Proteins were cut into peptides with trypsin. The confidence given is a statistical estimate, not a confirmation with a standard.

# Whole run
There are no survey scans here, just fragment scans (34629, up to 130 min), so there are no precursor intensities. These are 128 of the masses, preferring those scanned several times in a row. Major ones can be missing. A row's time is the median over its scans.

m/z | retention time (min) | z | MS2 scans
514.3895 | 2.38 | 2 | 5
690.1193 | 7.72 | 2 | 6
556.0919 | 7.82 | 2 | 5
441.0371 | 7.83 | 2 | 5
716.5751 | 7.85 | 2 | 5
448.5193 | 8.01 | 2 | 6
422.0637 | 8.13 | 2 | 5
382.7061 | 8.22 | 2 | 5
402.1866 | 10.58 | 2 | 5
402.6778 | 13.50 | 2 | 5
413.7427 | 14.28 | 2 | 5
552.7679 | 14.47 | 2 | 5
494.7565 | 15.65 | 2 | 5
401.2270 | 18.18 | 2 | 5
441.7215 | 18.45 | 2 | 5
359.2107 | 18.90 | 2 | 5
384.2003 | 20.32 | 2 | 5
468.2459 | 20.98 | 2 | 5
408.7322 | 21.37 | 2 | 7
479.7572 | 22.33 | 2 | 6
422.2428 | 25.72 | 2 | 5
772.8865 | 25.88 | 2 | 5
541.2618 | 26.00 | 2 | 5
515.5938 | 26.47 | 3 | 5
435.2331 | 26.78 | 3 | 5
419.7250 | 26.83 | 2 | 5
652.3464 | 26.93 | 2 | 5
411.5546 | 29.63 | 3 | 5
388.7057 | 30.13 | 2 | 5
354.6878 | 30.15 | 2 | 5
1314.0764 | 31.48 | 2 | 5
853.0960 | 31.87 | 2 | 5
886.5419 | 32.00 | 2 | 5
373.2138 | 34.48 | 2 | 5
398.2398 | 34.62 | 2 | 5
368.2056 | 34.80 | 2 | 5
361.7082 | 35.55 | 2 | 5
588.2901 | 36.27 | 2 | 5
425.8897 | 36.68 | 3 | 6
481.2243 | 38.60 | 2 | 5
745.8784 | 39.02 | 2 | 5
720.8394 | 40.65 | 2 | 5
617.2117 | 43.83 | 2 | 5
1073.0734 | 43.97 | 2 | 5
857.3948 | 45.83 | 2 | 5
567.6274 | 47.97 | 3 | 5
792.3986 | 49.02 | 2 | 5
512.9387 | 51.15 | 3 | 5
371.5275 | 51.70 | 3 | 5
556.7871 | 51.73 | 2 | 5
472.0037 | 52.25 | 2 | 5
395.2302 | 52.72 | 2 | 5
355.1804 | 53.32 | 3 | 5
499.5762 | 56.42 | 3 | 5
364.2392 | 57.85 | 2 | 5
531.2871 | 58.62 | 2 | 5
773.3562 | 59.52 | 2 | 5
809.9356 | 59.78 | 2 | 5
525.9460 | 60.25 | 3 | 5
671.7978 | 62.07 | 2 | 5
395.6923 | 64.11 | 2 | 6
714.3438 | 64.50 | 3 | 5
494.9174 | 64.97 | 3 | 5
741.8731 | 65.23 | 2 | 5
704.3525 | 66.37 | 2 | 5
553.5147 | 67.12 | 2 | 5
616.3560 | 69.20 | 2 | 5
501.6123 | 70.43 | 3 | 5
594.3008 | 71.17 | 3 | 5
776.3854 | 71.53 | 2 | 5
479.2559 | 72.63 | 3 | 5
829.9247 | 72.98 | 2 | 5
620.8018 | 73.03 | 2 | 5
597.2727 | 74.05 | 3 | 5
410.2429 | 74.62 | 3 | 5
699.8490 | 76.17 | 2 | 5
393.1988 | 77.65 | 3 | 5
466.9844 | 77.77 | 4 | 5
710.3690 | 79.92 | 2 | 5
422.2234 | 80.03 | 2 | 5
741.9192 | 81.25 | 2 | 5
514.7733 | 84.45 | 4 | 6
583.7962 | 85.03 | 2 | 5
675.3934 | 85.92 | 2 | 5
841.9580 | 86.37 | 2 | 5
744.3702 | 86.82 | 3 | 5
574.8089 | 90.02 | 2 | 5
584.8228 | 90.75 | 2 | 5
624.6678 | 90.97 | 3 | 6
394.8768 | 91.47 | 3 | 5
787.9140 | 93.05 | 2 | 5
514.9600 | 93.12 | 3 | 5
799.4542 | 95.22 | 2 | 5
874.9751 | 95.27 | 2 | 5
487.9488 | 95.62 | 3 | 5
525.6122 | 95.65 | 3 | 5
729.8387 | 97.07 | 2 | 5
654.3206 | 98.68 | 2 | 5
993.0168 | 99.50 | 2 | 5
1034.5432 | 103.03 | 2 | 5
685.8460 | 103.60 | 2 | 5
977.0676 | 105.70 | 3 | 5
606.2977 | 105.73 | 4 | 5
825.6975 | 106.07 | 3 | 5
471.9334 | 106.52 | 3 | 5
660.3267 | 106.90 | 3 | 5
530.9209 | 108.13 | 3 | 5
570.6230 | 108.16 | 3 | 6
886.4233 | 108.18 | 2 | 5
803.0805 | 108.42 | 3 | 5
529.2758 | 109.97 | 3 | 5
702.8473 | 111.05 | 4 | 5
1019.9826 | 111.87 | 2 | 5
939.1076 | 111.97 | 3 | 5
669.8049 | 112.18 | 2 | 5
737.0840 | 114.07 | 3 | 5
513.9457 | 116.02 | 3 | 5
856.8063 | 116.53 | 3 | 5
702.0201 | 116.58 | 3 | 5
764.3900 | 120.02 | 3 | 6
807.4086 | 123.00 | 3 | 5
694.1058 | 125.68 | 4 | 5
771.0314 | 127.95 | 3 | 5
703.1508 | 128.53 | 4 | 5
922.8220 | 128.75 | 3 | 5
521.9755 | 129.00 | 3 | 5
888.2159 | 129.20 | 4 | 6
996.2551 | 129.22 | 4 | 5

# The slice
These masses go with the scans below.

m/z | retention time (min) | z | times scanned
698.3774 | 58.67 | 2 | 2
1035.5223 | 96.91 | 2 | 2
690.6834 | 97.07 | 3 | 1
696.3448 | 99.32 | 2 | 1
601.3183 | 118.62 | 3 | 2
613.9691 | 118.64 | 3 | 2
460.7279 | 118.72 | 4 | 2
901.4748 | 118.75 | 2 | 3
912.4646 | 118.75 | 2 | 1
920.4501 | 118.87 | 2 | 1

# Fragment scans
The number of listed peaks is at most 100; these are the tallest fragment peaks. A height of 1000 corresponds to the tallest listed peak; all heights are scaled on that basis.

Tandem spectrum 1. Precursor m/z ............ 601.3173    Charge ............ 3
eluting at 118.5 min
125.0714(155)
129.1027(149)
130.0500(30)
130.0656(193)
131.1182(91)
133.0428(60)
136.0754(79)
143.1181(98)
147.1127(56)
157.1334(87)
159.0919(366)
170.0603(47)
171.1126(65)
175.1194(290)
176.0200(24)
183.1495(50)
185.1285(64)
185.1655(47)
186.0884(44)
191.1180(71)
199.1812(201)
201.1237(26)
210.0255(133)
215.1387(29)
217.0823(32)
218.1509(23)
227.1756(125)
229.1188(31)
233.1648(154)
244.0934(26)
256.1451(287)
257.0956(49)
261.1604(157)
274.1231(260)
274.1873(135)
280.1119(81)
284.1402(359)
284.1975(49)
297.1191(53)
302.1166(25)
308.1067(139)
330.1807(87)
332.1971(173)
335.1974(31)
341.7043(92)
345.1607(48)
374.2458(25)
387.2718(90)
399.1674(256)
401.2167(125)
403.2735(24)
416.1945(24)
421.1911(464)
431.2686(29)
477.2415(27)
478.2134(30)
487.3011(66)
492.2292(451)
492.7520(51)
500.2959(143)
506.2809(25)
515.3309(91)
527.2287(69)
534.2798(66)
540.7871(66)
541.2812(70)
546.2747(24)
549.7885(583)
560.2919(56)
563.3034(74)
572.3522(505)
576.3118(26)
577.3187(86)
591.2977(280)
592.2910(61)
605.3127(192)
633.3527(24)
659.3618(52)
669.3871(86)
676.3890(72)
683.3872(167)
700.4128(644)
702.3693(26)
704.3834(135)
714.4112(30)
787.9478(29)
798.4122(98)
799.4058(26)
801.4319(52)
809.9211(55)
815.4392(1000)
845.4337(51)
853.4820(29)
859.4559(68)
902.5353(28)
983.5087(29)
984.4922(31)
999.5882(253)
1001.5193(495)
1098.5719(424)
Peak annotations: 175.1194 (y1), 274.1873 (y2), 387.2718 (y3), 515.3309 (y4), 572.3522 (y5), 700.4128 (y6), 815.4392 (y7), 1001.5193 (y8), 1098.5719 (y9), 549.7885 (y9^2), 274.1231 (b2), 421.1911 (b3), 534.2798 (b4), 605.3127 (b5), 704.3834 (b6), 801.4319 (b7), 683.3872 (y6-NH3), 798.4122 (y7-NH3), 983.5087 (y8-H2O), 984.4922 (y8-NH3), 492.7520 (y8-NH3^2), 540.7871 (y9-H2O^2), 541.2812 (y9-NH3^2), 506.2809 (a4), 577.3187 (a5), 676.3890 (a6), 143.1181 (internal-AV-CO), 157.1334 (internal-LA-CO), 171.1126 (internal-AV), 185.1285 (internal-LA), 186.0884 (internal-QG), 233.1648 (internal-FL-CO), 244.0934 (internal-DQ), 256.1451 (internal-PW-CO), 261.1604 (internal-FL), 280.1119 (internal-C[+57.0215]F-CO), 284.1402 (internal-PW), 284.1975 (internal-LAV), 302.1166 (internal-WD), 308.1067 (internal-C[+57.0215]F), 332.1971 (internal-FLA), 399.1674 (internal-PWD), 431.2686 (internal-FLAV), 492.2292 (internal-C[+57.0215]FLA), 527.2287 (internal-PWDQ), 133.0428 (imm C(cam)), 159.0919 (imm W)
Sequence: IC[+57.0215]FLAVPWDQGQIVR [very high]

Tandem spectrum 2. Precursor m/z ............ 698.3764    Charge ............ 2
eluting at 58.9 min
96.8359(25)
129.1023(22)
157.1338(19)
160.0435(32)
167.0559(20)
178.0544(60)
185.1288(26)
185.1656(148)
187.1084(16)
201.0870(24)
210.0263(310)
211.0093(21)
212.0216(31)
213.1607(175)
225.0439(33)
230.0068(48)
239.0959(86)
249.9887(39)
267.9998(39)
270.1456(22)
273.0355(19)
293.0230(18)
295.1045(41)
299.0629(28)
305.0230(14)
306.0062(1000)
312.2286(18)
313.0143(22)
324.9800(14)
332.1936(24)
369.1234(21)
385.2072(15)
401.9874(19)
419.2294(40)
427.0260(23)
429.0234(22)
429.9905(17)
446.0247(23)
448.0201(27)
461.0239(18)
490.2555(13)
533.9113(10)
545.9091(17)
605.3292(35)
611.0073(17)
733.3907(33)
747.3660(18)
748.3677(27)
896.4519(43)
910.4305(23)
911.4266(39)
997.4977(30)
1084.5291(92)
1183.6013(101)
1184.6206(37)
Peak annotations: 332.1936 (y4), 419.2294 (y5), 605.3292 (y7), 733.3907 (y8), 896.4519 (y9), 997.4977 (y10), 1084.5291 (y11), 1183.6013 (y12), 213.1607 (b2), 312.2286 (b3), 129.1023 (y1-H2O), 187.1084 (y2-NH3), 490.2555 (y10-H2O^2), 185.1656 (a2)
Sequence: IVVSTYQSVSGAGK [very high]

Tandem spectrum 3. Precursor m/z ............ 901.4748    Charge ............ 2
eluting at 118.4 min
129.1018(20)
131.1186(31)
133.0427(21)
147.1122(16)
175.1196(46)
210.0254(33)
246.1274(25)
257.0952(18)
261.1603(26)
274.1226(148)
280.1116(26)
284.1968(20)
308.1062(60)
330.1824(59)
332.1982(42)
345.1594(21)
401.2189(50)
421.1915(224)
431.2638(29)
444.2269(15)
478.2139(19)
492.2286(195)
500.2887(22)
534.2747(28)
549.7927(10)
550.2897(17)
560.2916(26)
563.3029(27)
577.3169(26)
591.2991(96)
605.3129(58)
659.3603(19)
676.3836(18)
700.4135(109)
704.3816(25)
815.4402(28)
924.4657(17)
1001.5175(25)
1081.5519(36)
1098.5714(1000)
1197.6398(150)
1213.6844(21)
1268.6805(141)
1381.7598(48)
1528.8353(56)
Same neutral mass as scan 1, in a different charge state and at about the same time. The peaks in common include scan 1's b5, b6, y1, y6, y7, y8, y9 and y9^2.
Peak annotations: 175.1196 (y1), 700.4135 (y6), 815.4402 (y7), 1001.5175 (y8), 1098.5714 (y9), 549.7927 (y9^2), 1197.6398 (y10), 1268.6805 (y11), 1381.7598 (y12), 1528.8353 (y13), 274.1226 (b2), 421.1915 (b3), 534.2747 (b4), 605.3129 (b5), 704.3816 (b6), 1081.5519 (y9-NH3), 246.1274 (a2), 577.3169 (a5), 676.3836 (a6), 261.1603 (internal-FL), 280.1116 (internal-C[+57.0215]F-CO), 284.1968 (internal-LAV), 308.1062 (internal-C[+57.0215]F), 332.1982 (internal-FLA), 431.2638 (internal-FLAV), 492.2286 (internal-C[+57.0215]FLA), 133.0427 (imm C(cam))
Sequence: IC[+57.0215]FLAVPWDQGQIVR [very high]

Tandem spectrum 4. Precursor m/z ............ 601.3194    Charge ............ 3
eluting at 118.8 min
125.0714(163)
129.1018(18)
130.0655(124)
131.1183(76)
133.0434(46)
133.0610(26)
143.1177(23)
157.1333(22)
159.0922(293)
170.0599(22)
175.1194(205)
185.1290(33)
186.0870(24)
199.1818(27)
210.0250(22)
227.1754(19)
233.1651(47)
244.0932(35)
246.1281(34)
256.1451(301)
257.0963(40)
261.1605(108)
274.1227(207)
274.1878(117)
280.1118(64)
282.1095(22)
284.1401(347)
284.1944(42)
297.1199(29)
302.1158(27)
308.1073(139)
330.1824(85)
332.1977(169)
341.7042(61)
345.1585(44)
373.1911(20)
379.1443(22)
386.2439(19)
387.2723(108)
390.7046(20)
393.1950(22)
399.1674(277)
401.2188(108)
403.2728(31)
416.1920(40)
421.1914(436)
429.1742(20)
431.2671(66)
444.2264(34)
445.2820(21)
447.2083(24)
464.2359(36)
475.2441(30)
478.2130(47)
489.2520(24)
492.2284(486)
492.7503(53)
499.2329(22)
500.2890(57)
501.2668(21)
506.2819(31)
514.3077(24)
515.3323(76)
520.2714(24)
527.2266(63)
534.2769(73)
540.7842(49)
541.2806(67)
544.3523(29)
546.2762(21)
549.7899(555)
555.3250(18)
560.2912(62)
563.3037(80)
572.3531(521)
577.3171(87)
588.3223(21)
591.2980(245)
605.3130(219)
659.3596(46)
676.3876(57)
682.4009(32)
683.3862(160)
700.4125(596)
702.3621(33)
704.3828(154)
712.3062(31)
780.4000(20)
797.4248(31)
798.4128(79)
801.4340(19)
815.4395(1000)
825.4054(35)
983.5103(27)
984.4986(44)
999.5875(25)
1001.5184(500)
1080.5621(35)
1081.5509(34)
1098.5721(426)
Same neutral mass as scan 3, in a different charge state and at about the same time. Shared peaks include that scan's b5, b6, y1, y6, y7, y8, y9 and y9^2.
Peak annotations: 175.1194 (y1), 274.1878 (y2), 387.2723 (y3), 515.3323 (y4), 572.3531 (y5), 700.4125 (y6), 815.4395 (y7), 1001.5184 (y8), 501.2668 (y8^2), 1098.5721 (y9), 549.7899 (y9^2), 274.1227 (b2), 421.1914 (b3), 534.2769 (b4), 605.3130 (b5), 704.3828 (b6), 801.4340 (b7), 555.3250 (y5-NH3), 683.3862 (y6-NH3), 797.4248 (y7-H2O), 798.4128 (y7-NH3), 983.5103 (y8-H2O), 984.4986 (y8-NH3), 492.7503 (y8-NH3^2), 1080.5621 (y9-H2O), 1081.5509 (y9-NH3), 540.7842 (y9-H2O^2), 541.2806 (y9-NH3^2), 246.1281 (a2), 393.1950 (a3), 506.2819 (a4), 577.3171 (a5), 676.3876 (a6), 157.1333 (internal-LA-CO), 185.1290 (internal-LA), 186.0870 (internal-QG), 233.1651 (internal-FL-CO), 244.0932 (internal-DQ), 256.1451 (internal-PW-CO), 261.1605 (internal-FL), 280.1118 (internal-C[+57.0215]F-CO), 284.1401 (internal-PW), 302.1158 (internal-WD), 308.1073 (internal-C[+57.0215]F), 332.1977 (internal-FLA), 399.1674 (internal-PWD), 429.1742 (internal-DQGQ), 431.2671 (internal-FLAV), 492.2284 (internal-C[+57.0215]FLA), 527.2266 (internal-PWDQ), 712.3062 (internal-PWDQGQ), 133.0434 (imm C(cam)), 159.0922 (imm W)
Sequence: IC[+57.0215]FLAVPWDQGQIVR [very high]

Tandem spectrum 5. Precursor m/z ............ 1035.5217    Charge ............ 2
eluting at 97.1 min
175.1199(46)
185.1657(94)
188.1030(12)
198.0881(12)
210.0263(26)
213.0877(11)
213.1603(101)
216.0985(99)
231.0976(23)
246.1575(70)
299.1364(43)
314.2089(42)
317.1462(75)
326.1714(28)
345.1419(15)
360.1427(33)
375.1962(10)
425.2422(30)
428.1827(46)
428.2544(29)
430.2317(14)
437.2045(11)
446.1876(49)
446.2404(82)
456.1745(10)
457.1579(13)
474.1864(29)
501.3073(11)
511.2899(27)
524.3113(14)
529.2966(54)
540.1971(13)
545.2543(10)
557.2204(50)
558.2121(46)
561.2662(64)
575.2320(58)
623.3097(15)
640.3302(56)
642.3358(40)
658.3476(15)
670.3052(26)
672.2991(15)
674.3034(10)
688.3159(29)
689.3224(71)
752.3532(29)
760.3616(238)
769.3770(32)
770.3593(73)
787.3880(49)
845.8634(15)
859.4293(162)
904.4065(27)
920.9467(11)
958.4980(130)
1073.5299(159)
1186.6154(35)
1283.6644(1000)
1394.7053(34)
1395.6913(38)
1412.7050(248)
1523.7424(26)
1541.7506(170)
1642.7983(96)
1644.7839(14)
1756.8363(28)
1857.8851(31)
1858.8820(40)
Peak annotations: 175.1199 (y1), 246.1575 (y2), 375.1962 (y3), 446.2404 (y4), 561.2662 (y5), 689.3224 (y6), 760.3616 (y7), 859.4293 (y8), 958.4980 (y9), 1073.5299 (y10), 1186.6154 (y11), 1283.6644 (y12), 642.3358 (y12^2), 1412.7050 (y13), 1541.7506 (y14), 1642.7983 (y15), 1756.8363 (y16), 1857.8851 (y17), 213.1603 (b2), 314.2089 (b3), 428.2544 (b4), 529.2966 (b5), 658.3476 (b6), 787.3880 (b7), 672.2991 (y6-NH3), 1394.7053 (y13-H2O), 1395.6913 (y13-NH3), 1523.7424 (y14-H2O), 920.9467 (y17-NH3^2), 511.2899 (b5-H2O), 640.3302 (b6-H2O), 769.3770 (b7-H2O), 770.3593 (b7-NH3), 185.1657 (a2), 501.3073 (a5), 188.1030 (internal-TN-CO), 198.0881 (internal-TN-H2O), 213.0877 (internal-TE-H2O), 216.0985 (internal-TN), 231.0976 (internal-TE), 299.1364 (internal-TNT-H2O), 317.1462 (internal-TNT), 326.1714 (internal-PID), 345.1419 (internal-NTE), 360.1427 (internal-TEE), 425.2422 (internal-PIDV), 446.1876 (internal-TNTE), 474.1864 (internal-NTEE), 524.3113 (internal-PIDVV), 1858.8820 (y17+i)
Sequence: LVTNTEEPIDVVAQDAEAR [very high]

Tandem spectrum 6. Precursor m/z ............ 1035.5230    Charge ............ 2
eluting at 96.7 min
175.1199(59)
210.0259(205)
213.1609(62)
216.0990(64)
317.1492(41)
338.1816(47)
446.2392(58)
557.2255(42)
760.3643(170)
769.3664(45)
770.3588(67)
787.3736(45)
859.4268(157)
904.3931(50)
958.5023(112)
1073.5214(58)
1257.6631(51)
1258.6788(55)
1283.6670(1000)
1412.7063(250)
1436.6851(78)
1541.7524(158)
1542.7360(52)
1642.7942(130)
Same precursor as scan 5 and at about the same time. Recurring here: scan 5's y7, y8, y9, y10, y12, y13, y14 and y15.
Peak annotations: 175.1199 (y1), 446.2392 (y4), 760.3643 (y7), 859.4268 (y8), 958.5023 (y9), 1073.5214 (y10), 1283.6670 (y12), 1412.7063 (y13), 1541.7524 (y14), 1642.7942 (y15), 213.1609 (b2), 769.3664 (b7-H2O), 770.3588 (b7-NH3), 216.0990 (internal-TN), 317.1492 (internal-TNT)
Sequence: LVTNTEEPIDVVAQDAEAR [very high]

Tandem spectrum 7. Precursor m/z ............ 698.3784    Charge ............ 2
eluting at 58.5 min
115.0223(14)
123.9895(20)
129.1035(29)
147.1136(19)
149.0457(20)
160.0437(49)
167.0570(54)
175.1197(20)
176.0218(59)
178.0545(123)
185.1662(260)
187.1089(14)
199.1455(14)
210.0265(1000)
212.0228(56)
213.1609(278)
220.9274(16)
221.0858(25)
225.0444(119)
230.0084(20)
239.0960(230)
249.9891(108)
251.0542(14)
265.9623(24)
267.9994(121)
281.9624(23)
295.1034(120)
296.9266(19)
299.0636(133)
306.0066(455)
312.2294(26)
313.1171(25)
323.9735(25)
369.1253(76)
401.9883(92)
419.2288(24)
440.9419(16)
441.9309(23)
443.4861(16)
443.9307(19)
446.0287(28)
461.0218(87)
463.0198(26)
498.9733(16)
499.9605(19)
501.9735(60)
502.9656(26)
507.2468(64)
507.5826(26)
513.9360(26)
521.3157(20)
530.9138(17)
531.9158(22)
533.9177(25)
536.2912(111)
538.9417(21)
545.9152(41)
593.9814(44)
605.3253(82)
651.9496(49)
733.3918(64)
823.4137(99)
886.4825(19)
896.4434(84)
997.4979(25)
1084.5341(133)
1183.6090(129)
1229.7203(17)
Same precursor as scan 2 and at about the same time. Recurring here: scan 2's b3, y5, y7, y8, y9, y10, y11 and y12.
Peak annotations: 147.1136 (y1), 419.2288 (y5), 605.3253 (y7), 733.3918 (y8), 896.4434 (y9), 997.4979 (y10), 1084.5341 (y11), 1183.6090 (y12), 213.1609 (b2), 312.2294 (b3), 129.1035 (y1-H2O), 187.1089 (y2-NH3), 185.1662 (a2)
Sequence: IVVSTYQSVSGAGK [very high]

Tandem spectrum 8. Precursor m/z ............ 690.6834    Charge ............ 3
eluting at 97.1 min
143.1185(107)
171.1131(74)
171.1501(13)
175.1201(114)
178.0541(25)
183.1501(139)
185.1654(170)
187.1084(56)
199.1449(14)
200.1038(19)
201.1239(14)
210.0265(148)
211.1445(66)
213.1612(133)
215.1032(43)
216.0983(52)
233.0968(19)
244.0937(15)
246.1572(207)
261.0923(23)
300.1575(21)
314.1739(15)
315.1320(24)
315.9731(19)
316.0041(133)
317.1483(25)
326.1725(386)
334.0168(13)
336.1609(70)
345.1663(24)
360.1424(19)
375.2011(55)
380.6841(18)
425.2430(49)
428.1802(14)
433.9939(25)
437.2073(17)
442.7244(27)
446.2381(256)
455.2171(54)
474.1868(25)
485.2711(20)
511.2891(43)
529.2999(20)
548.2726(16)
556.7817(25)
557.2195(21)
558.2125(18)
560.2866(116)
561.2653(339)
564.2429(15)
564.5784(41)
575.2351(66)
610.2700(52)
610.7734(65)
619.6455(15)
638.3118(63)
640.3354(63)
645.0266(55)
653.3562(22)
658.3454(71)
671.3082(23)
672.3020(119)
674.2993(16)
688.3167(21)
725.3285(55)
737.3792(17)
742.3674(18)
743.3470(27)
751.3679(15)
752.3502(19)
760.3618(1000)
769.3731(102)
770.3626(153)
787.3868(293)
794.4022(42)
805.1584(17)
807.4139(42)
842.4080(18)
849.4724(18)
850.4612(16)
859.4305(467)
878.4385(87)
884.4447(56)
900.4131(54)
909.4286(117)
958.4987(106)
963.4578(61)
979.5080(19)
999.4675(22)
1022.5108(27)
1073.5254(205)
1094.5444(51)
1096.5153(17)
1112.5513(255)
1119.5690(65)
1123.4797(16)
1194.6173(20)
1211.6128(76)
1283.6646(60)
The same neutral mass as scan 5, at another charge and at about the same time. Recurring here: that scan's y3, y4, y5, y7, y8, y9, y10 and y12.
Peak annotations: 175.1201 (y1), 246.1572 (y2), 375.2011 (y3), 446.2381 (y4), 561.2653 (y5), 345.1663 (y6^2), 760.3618 (y7), 380.6841 (y7^2), 859.4305 (y8), 958.4987 (y9), 1073.5254 (y10), 1283.6646 (y12), 213.1612 (b2), 529.2999 (b5), 658.3454 (b6), 787.3868 (b7), 884.4447 (b8), 1112.5513 (b10), 1211.6128 (b11), 671.3082 (y6-H2O), 672.3020 (y6-NH3), 336.1609 (y6-H2O^2), 842.4080 (y8-NH3), 511.2891 (b5-H2O), 640.3354 (b6-H2O), 769.3731 (b7-H2O), 770.3626 (b7-NH3), 979.5080 (b9-H2O), 1094.5444 (b10-H2O), 185.1654 (a2), 143.1185 (internal-VA-CO), 171.1131 (internal-VA), 171.1501 (internal-VV-CO), 183.1501 (internal-PI-CO), 187.1084 (internal-DV-CO), 199.1449 (internal-VV), 200.1038 (internal-AQ), 201.1239 (internal-VT), 211.1445 (internal-PI), 215.1032 (internal-DV), 216.0983 (internal-TN), 244.0937 (internal-QD), 314.1739 (internal-DVV), 315.1320 (internal-AQD), 317.1483 (internal-TNT), 326.1725 (internal-PID), 360.1424 (internal-TEE), 425.2430 (internal-PIDV), 455.2171 (internal-EPID), 474.1868 (internal-NTEE)
Sequence: LVTNTEEPIDVVAQDAEAR [very high]

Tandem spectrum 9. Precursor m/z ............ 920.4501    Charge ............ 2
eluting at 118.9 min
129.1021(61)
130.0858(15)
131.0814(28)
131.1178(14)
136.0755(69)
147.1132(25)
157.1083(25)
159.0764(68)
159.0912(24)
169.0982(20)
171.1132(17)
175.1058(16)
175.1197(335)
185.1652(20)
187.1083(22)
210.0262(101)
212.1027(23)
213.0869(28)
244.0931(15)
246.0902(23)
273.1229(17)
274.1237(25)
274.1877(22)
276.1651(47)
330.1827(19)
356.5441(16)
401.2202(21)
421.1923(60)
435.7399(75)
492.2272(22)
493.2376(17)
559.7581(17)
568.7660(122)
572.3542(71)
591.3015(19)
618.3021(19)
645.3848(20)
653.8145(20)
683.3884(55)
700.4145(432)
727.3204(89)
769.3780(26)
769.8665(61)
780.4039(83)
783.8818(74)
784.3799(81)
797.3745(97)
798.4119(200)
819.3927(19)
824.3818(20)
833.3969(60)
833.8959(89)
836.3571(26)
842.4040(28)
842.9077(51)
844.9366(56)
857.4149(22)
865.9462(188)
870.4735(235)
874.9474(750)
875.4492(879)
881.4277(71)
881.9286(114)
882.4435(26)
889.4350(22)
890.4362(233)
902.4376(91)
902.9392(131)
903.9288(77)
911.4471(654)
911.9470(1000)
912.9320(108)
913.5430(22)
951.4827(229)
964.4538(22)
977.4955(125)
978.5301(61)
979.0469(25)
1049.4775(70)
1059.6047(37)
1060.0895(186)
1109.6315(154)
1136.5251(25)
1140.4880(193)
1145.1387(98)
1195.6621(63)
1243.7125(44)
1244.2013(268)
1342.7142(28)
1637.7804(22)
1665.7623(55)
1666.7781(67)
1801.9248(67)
Against scan 4, this peptide measures about 37.95 Da heavier. The peaks in common include that scan's b2, b3, y1, y2, y5 and y6. Shifted by that mass, divided by the ion's charge: scan 4's y9 to 1136.5251, y9^2 to 568.7660.
Peak annotations: 175.1197 (y1), 274.1877 (y2), 572.3542 (y5), 700.4145 (y6), 1136.5251 (y9), 568.7660 (y9^2), 618.3021 (y10^2), 653.8145 (y11^2), 783.8818 (y13^2), 274.1237 (b2), 421.1923 (b3), 1140.4880 (b9), 1665.7623 (b14), 157.1083 (y1-H2O), 683.3884 (y6-NH3), 836.3571 (y7-NH3), 559.7581 (y9-H2O^2), 1637.7804 (a14), 911.4471 (precursor-H2O^2), 911.9470 (precursor-NH3^2), 492.2272 (internal-C[+57.0215]FLA), 159.0912 (imm W), 784.3799 (y13^2+i), 1666.7781 (b14+i)
Sequence: IC[+57.0215]FLAVPWDQGQIVR plus a calcium ion in place of two protons (+37.947 Da), site not determined [high]

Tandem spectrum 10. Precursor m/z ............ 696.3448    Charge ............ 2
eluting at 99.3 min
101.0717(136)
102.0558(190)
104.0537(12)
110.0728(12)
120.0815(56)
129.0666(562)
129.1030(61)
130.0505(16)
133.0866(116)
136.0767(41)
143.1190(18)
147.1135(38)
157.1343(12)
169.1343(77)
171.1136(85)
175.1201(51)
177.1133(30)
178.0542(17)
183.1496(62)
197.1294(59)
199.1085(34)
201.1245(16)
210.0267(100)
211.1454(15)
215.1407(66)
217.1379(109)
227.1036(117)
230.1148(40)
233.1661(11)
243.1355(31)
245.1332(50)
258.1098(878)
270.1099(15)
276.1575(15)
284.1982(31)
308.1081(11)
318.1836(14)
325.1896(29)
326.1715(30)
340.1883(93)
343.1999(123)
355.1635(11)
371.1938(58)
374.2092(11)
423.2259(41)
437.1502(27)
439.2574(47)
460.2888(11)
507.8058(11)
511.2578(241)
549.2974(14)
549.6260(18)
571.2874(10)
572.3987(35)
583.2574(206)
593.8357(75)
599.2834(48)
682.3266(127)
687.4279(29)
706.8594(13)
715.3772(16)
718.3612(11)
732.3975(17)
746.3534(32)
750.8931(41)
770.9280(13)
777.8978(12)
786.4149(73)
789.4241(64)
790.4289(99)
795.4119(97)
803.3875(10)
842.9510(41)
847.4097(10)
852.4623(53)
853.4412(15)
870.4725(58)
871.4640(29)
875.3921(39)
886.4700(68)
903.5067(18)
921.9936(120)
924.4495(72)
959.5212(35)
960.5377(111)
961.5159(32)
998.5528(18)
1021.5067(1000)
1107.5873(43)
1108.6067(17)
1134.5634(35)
Peak annotations: 147.1135 (y1), 276.1575 (y2), 423.2259 (y3), 583.2574 (y4), 682.3266 (y5), 795.4119 (y6), 924.4495 (y7), 1021.5067 (y8), 511.2578 (y8^2), 129.0666 (b2), 258.1098 (b3), 371.1938 (b4), 129.1030 (y1-H2O), 101.0717 (a2), 230.1148 (a3), 343.1999 (a4), 183.1496 (internal-IP-CO), 199.1085 (internal-PE-CO), 211.1454 (internal-IP), 215.1407 (internal-EI-CO), 227.1036 (internal-PE), 243.1355 (internal-EI), 308.1081 (internal-C[+57.0215]F), 340.1883 (internal-EIP), 437.1502 (internal-C[+57.0215]FE), 439.2574 (internal-PEIV), 746.3534 (internal-PEIVC[+57.0215]F), 102.0558 (imm E), 120.0815 (imm F)
Sequence: GAEIPEIVC[+57.0215]FEK [very high]

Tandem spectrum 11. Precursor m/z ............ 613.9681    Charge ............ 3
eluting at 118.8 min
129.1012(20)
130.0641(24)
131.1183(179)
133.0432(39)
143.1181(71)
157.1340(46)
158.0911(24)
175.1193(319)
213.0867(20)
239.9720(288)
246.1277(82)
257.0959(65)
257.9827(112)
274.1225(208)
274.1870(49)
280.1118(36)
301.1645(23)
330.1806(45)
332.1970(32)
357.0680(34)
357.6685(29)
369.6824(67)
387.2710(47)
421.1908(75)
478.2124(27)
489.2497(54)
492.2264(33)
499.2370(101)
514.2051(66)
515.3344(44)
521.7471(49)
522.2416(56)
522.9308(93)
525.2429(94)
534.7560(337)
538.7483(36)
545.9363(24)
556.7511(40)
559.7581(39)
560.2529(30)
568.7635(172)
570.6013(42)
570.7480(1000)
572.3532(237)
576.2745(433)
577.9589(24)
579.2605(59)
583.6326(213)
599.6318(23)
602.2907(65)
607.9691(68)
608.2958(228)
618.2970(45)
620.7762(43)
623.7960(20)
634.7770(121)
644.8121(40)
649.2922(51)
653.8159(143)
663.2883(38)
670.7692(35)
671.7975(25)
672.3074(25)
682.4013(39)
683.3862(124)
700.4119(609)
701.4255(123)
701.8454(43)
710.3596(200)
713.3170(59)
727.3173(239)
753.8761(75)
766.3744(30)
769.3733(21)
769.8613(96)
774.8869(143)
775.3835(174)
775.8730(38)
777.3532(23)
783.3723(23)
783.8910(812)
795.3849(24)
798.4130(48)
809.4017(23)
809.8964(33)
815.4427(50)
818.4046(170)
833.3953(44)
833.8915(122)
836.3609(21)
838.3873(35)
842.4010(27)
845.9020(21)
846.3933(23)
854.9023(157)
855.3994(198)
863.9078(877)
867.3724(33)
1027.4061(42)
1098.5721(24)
The same neutral mass as scan 9, in a different charge state and at about the same time. Recurring here: scan 9's y1, y2, y5, y6, y9^2, y10^2, y11^2 and y13^2.
Peak annotations: 175.1193 (y1), 274.1870 (y2), 387.2710 (y3), 515.3344 (y4), 572.3532 (y5), 700.4119 (y6), 568.7635 (y9^2), 618.2970 (y10^2), 653.8159 (y11^2), 710.3596 (y12^2), 783.8910 (y13^2), 522.9308 (y13^3), 863.9078 (y14^2), 576.2745 (y14^3), 274.1225 (b2), 421.1908 (b3), 158.0911 (y1-NH3), 683.3862 (y6-NH3), 836.3609 (y7-NH3), 559.7581 (y9-H2O^2), 560.2529 (y9-NH3^2), 644.8121 (y11-H2O^2), 701.8454 (y12-NH3^2), 774.8869 (y13-H2O^2), 775.3835 (y13-NH3^2), 854.9023 (y14-H2O^2), 855.3994 (y14-NH3^2), 246.1277 (a2), 607.9691 (precursor-H2O^3), 608.2958 (precursor-NH3^3), 332.1970 (internal-FLA), 492.2264 (internal-C[+57.0215]FLA), 133.0432 (imm C(cam))
Sequence: IC[+57.0215]FLAVPWDQGQIVR + a calcium ion in place of two protons (+37.947 Da) (site open) [high]

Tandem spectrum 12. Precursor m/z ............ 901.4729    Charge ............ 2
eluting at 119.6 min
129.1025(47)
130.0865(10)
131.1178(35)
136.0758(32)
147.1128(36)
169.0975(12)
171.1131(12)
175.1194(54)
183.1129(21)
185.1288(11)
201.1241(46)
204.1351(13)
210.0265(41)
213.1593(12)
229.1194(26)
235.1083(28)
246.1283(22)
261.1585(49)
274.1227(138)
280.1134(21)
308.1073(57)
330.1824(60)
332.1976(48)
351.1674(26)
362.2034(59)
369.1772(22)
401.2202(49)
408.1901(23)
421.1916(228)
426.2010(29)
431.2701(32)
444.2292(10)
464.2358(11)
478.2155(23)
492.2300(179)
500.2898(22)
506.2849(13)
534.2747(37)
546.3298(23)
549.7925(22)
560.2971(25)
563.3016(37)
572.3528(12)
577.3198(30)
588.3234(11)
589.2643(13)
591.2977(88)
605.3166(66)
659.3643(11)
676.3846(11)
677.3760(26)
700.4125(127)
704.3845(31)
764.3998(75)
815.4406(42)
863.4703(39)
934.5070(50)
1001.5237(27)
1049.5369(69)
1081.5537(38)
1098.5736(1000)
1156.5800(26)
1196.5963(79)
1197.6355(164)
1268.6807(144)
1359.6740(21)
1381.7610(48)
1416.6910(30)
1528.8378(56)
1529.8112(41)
The same neutral mass as scan 1, at another charge. The peaks in common include scan 1's b6, y1, y5, y6, y7, y8, y9 and y9^2.
Peak annotations: 175.1194 (y1), 572.3528 (y5), 700.4125 (y6), 815.4406 (y7), 1001.5237 (y8), 1098.5736 (y9), 549.7925 (y9^2), 1197.6355 (y10), 1268.6807 (y11), 1381.7610 (y12), 1528.8378 (y13), 274.1227 (b2), 421.1916 (b3), 534.2747 (b4), 605.3166 (b5), 704.3845 (b6), 1081.5537 (y9-NH3), 246.1283 (a2), 506.2849 (a4), 577.3198 (a5), 676.3846 (a6), 171.1131 (internal-AV), 185.1288 (internal-LA), 213.1593 (internal-IV), 261.1585 (internal-FL), 280.1134 (internal-C[+57.0215]F-CO), 308.1073 (internal-C[+57.0215]F), 332.1976 (internal-FLA), 431.2701 (internal-FLAV), 492.2300 (internal-C[+57.0215]FLA)
Sequence: IC[+57.0215]FLAVPWDQGQIVR [very high]

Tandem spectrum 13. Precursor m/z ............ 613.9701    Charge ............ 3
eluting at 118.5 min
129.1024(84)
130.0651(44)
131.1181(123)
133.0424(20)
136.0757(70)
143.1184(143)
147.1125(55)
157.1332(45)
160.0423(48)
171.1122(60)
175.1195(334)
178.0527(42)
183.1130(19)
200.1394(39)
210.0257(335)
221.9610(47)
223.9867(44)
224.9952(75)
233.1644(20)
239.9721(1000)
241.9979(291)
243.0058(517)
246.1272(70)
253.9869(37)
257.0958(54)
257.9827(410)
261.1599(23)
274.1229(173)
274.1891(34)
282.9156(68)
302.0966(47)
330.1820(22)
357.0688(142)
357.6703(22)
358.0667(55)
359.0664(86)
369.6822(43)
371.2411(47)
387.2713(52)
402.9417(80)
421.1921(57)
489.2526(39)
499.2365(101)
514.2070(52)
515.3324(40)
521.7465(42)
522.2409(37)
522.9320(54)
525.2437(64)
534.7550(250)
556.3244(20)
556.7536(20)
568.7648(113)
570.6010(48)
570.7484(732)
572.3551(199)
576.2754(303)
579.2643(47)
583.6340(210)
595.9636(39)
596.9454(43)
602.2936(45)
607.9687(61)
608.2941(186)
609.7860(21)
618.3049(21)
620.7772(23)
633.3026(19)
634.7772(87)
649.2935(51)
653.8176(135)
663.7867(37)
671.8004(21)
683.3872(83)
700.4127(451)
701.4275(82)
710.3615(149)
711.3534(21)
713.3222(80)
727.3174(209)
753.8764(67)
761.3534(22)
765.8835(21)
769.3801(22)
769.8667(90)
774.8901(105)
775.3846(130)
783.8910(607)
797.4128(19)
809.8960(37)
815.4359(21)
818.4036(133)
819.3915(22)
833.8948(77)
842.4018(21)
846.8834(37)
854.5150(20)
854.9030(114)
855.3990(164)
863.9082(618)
Against scan 4, this peptide measures about 37.95 Da heavier. Shared peaks include scan 4's b2, b3, y1, y2, y3, y4, y5 and y6. Shifted by that mass, divided by the ion's charge: scan 4's y9^2 to 568.7648.
Peak annotations: 175.1195 (y1), 274.1891 (y2), 387.2713 (y3), 515.3324 (y4), 572.3551 (y5), 700.4127 (y6), 568.7648 (y9^2), 618.3049 (y10^2), 653.8176 (y11^2), 710.3615 (y12^2), 783.8910 (y13^2), 522.9320 (y13^3), 863.9082 (y14^2), 576.2754 (y14^3), 274.1229 (b2), 421.1921 (b3), 683.3872 (y6-NH3), 609.7860 (y10-NH3^2), 774.8901 (y13-H2O^2), 775.3846 (y13-NH3^2), 854.9030 (y14-H2O^2), 855.3990 (y14-NH3^2), 246.1272 (a2), 607.9687 (precursor-H2O^3), 608.2941 (precursor-NH3^3), 133.0424 (imm C(cam))
Sequence: IC[+57.0215]FLAVPWDQGQIVR, carrying a potassium ion in place of a proton (+37.956 Da) at an undetermined site [high]

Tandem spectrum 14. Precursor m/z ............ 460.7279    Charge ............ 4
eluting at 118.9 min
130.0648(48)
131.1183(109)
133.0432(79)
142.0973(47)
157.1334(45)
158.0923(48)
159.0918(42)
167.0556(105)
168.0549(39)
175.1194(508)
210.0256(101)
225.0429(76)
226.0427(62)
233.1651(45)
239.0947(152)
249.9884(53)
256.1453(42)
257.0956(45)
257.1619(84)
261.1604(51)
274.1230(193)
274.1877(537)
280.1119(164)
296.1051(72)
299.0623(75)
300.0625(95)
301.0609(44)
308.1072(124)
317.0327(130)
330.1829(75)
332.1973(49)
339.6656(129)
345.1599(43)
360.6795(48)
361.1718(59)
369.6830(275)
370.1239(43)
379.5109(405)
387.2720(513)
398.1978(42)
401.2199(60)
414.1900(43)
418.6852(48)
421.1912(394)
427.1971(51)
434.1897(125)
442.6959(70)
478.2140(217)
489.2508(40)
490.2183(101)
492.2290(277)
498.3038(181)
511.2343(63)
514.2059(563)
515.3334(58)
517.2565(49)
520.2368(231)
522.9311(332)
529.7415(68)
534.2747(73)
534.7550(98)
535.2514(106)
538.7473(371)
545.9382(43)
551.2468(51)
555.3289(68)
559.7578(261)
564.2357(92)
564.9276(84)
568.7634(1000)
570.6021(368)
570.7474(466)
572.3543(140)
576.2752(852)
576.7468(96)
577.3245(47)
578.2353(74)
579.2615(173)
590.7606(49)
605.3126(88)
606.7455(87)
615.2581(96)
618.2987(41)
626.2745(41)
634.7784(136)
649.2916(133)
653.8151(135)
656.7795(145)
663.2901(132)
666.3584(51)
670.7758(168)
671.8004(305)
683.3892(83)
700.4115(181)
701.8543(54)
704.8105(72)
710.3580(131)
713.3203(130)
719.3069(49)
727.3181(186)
The same neutral mass as scan 11, in a different charge state and at about the same time. Shared peaks include that scan's y3, y4, y5, y6, y9^2, y10^2, y11^2 and y12^2.
Peak annotations: 175.1194 (y1), 274.1877 (y2), 387.2720 (y3), 515.3334 (y4), 572.3543 (y5), 700.4115 (y6), 427.1971 (y7^2), 520.2368 (y8^2), 568.7634 (y9^2), 618.2987 (y10^2), 653.8151 (y11^2), 710.3580 (y12^2), 274.1230 (b2), 421.1912 (b3), 534.2747 (b4), 605.3126 (b5), 158.0923 (y1-NH3), 257.1619 (y2-NH3), 498.3038 (y4-NH3), 555.3289 (y5-NH3), 683.3892 (y6-NH3), 418.6852 (y7-NH3^2), 511.2343 (y8-H2O^2), 559.7578 (y9-H2O^2), 332.1973 (internal-FLA), 492.2290 (internal-C[+57.0215]FLA), 133.0432 (imm C(cam)), 159.0918 (imm W)
Sequence: IC[+57.0215]FLAVPWDQGQIVR and a calcium ion in place of two protons (+37.947 Da), position not fixed by the fragments [high]

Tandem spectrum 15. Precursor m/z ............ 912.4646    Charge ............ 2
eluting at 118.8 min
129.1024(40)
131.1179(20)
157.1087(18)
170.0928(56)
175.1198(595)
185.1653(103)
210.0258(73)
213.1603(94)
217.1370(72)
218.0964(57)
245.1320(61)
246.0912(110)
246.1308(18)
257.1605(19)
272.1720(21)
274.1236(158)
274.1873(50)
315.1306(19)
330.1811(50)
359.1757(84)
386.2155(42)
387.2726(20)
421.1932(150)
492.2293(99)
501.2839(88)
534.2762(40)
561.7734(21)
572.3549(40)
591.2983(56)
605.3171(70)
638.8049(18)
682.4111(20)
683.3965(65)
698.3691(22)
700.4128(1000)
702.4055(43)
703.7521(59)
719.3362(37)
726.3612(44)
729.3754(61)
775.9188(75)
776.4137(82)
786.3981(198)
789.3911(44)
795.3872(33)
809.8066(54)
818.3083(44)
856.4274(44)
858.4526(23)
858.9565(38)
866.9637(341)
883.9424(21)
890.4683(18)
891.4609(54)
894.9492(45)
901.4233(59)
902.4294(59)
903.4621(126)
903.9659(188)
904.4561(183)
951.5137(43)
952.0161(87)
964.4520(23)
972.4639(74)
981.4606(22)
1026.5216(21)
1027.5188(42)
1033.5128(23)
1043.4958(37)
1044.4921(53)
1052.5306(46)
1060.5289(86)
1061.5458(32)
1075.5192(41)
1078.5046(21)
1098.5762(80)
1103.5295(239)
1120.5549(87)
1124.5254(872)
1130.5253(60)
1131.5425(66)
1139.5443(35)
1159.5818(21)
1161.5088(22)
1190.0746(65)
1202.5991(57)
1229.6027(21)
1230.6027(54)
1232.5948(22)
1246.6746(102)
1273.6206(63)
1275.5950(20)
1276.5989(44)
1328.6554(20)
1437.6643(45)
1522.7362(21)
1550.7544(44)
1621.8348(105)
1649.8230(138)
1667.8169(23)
Relative to scan 4, the neutral mass is about 21.98 Da heavier. The peaks in common include that scan's b3, b4, b5, y1, y2, y3, y5 and y6. Shifted by that mass: that scan's y9 to 1120.5549.
Peak annotations: 175.1198 (y1), 274.1873 (y2), 387.2726 (y3), 572.3549 (y5), 700.4128 (y6), 1120.5549 (y9), 775.9188 (y13^2), 274.1236 (b2), 421.1932 (b3), 534.2762 (b4), 605.3171 (b5), 1124.5254 (b9), 1437.6643 (b12), 1550.7544 (b13), 1649.8230 (b14), 157.1087 (y1-H2O), 257.1605 (y2-NH3), 1103.5295 (y9-NH3), 1202.5991 (y10-NH3), 246.1308 (a2), 1621.8348 (a14), 903.4621 (precursor-H2O^2), 903.9659 (precursor-NH3^2), 185.1653 (internal-IV-CO), 213.1603 (internal-IV), 492.2293 (internal-C[+57.0215]FLA), 776.4137 (y13^2+i)
Sequence: IC[+57.0215]FLAVPWDQGQIVR plus a sodium ion in place of a proton (+21.982 Da), site not determined [high]

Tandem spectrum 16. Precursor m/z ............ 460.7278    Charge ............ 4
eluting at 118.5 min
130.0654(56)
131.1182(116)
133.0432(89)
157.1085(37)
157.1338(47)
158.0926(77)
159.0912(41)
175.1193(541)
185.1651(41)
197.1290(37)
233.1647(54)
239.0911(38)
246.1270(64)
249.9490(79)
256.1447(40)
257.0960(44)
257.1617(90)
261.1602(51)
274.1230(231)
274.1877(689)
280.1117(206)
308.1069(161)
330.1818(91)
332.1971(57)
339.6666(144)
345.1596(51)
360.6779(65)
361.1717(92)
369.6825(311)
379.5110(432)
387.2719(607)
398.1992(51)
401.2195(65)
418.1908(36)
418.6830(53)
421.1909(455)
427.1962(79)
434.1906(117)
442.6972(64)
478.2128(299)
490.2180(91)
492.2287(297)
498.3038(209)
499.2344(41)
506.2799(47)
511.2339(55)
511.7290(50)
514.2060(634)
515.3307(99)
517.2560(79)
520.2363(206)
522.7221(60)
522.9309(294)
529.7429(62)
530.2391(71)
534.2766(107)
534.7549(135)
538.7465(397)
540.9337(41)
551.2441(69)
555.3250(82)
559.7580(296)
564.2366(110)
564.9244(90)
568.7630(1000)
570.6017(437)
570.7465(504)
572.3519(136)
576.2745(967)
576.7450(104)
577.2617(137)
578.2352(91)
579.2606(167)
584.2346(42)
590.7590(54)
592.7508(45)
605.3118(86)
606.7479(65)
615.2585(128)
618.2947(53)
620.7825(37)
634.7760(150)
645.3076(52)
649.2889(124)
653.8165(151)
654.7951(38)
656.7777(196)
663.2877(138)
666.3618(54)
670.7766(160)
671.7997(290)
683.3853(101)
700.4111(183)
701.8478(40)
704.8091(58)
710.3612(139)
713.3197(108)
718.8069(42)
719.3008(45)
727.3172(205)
Same neutral mass as scan 11, at another charge and at about the same time. The peaks in common include scan 11's y3, y4, y5, y6, y9^2, y10^2, y11^2 and y12^2.
Peak annotations: 175.1193 (y1), 274.1877 (y2), 387.2719 (y3), 515.3307 (y4), 572.3519 (y5), 700.4111 (y6), 427.1962 (y7^2), 520.2363 (y8^2), 568.7630 (y9^2), 618.2947 (y10^2), 653.8165 (y11^2), 710.3612 (y12^2), 274.1230 (b2), 421.1909 (b3), 534.2766 (b4), 605.3118 (b5), 157.1085 (y1-H2O), 158.0926 (y1-NH3), 257.1617 (y2-NH3), 498.3038 (y4-NH3), 555.3250 (y5-NH3), 683.3853 (y6-NH3), 418.1908 (y7-H2O^2), 418.6830 (y7-NH3^2), 511.2339 (y8-H2O^2), 559.7580 (y9-H2O^2), 645.3076 (y11-NH3^2), 701.8478 (y12-NH3^2), 246.1270 (a2), 506.2799 (a4), 332.1971 (internal-FLA), 492.2287 (internal-C[+57.0215]FLA), 133.0432 (imm C(cam)), 159.0912 (imm W)
Sequence: IC[+57.0215]FLAVPWDQGQIVR plus a calcium ion in place of two protons (+37.947 Da), site not determined [high]

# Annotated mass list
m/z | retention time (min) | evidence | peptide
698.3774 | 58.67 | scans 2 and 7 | IVVSTYQSVSGAGK
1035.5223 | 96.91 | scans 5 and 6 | LVTNTEEPIDVVAQDAEAR
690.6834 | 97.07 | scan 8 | LVTNTEEPIDVVAQDAEAR
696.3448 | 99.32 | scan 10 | GAEIPEIVC[+57.0215]FEK
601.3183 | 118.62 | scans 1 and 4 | IC[+57.0215]FLAVPWDQGQIVR
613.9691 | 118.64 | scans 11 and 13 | IC[+57.0215]FLAVPWDQGQIVR with a calcium ion in place of two protons (+37.947 Da); the site is not settled
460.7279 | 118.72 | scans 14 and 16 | IC[+57.0215]FLAVPWDQGQIVR with a calcium ion in place of two protons (+37.947 Da) (unlocalised)
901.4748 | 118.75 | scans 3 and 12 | IC[+57.0215]FLAVPWDQGQIVR
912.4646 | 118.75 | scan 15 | IC[+57.0215]FLAVPWDQGQIVR + a sodium ion in place of a proton (+21.982 Da) (site open)
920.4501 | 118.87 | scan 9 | IC[+57.0215]FLAVPWDQGQIVR plus a calcium ion in place of two protons (+37.947 Da), site not determined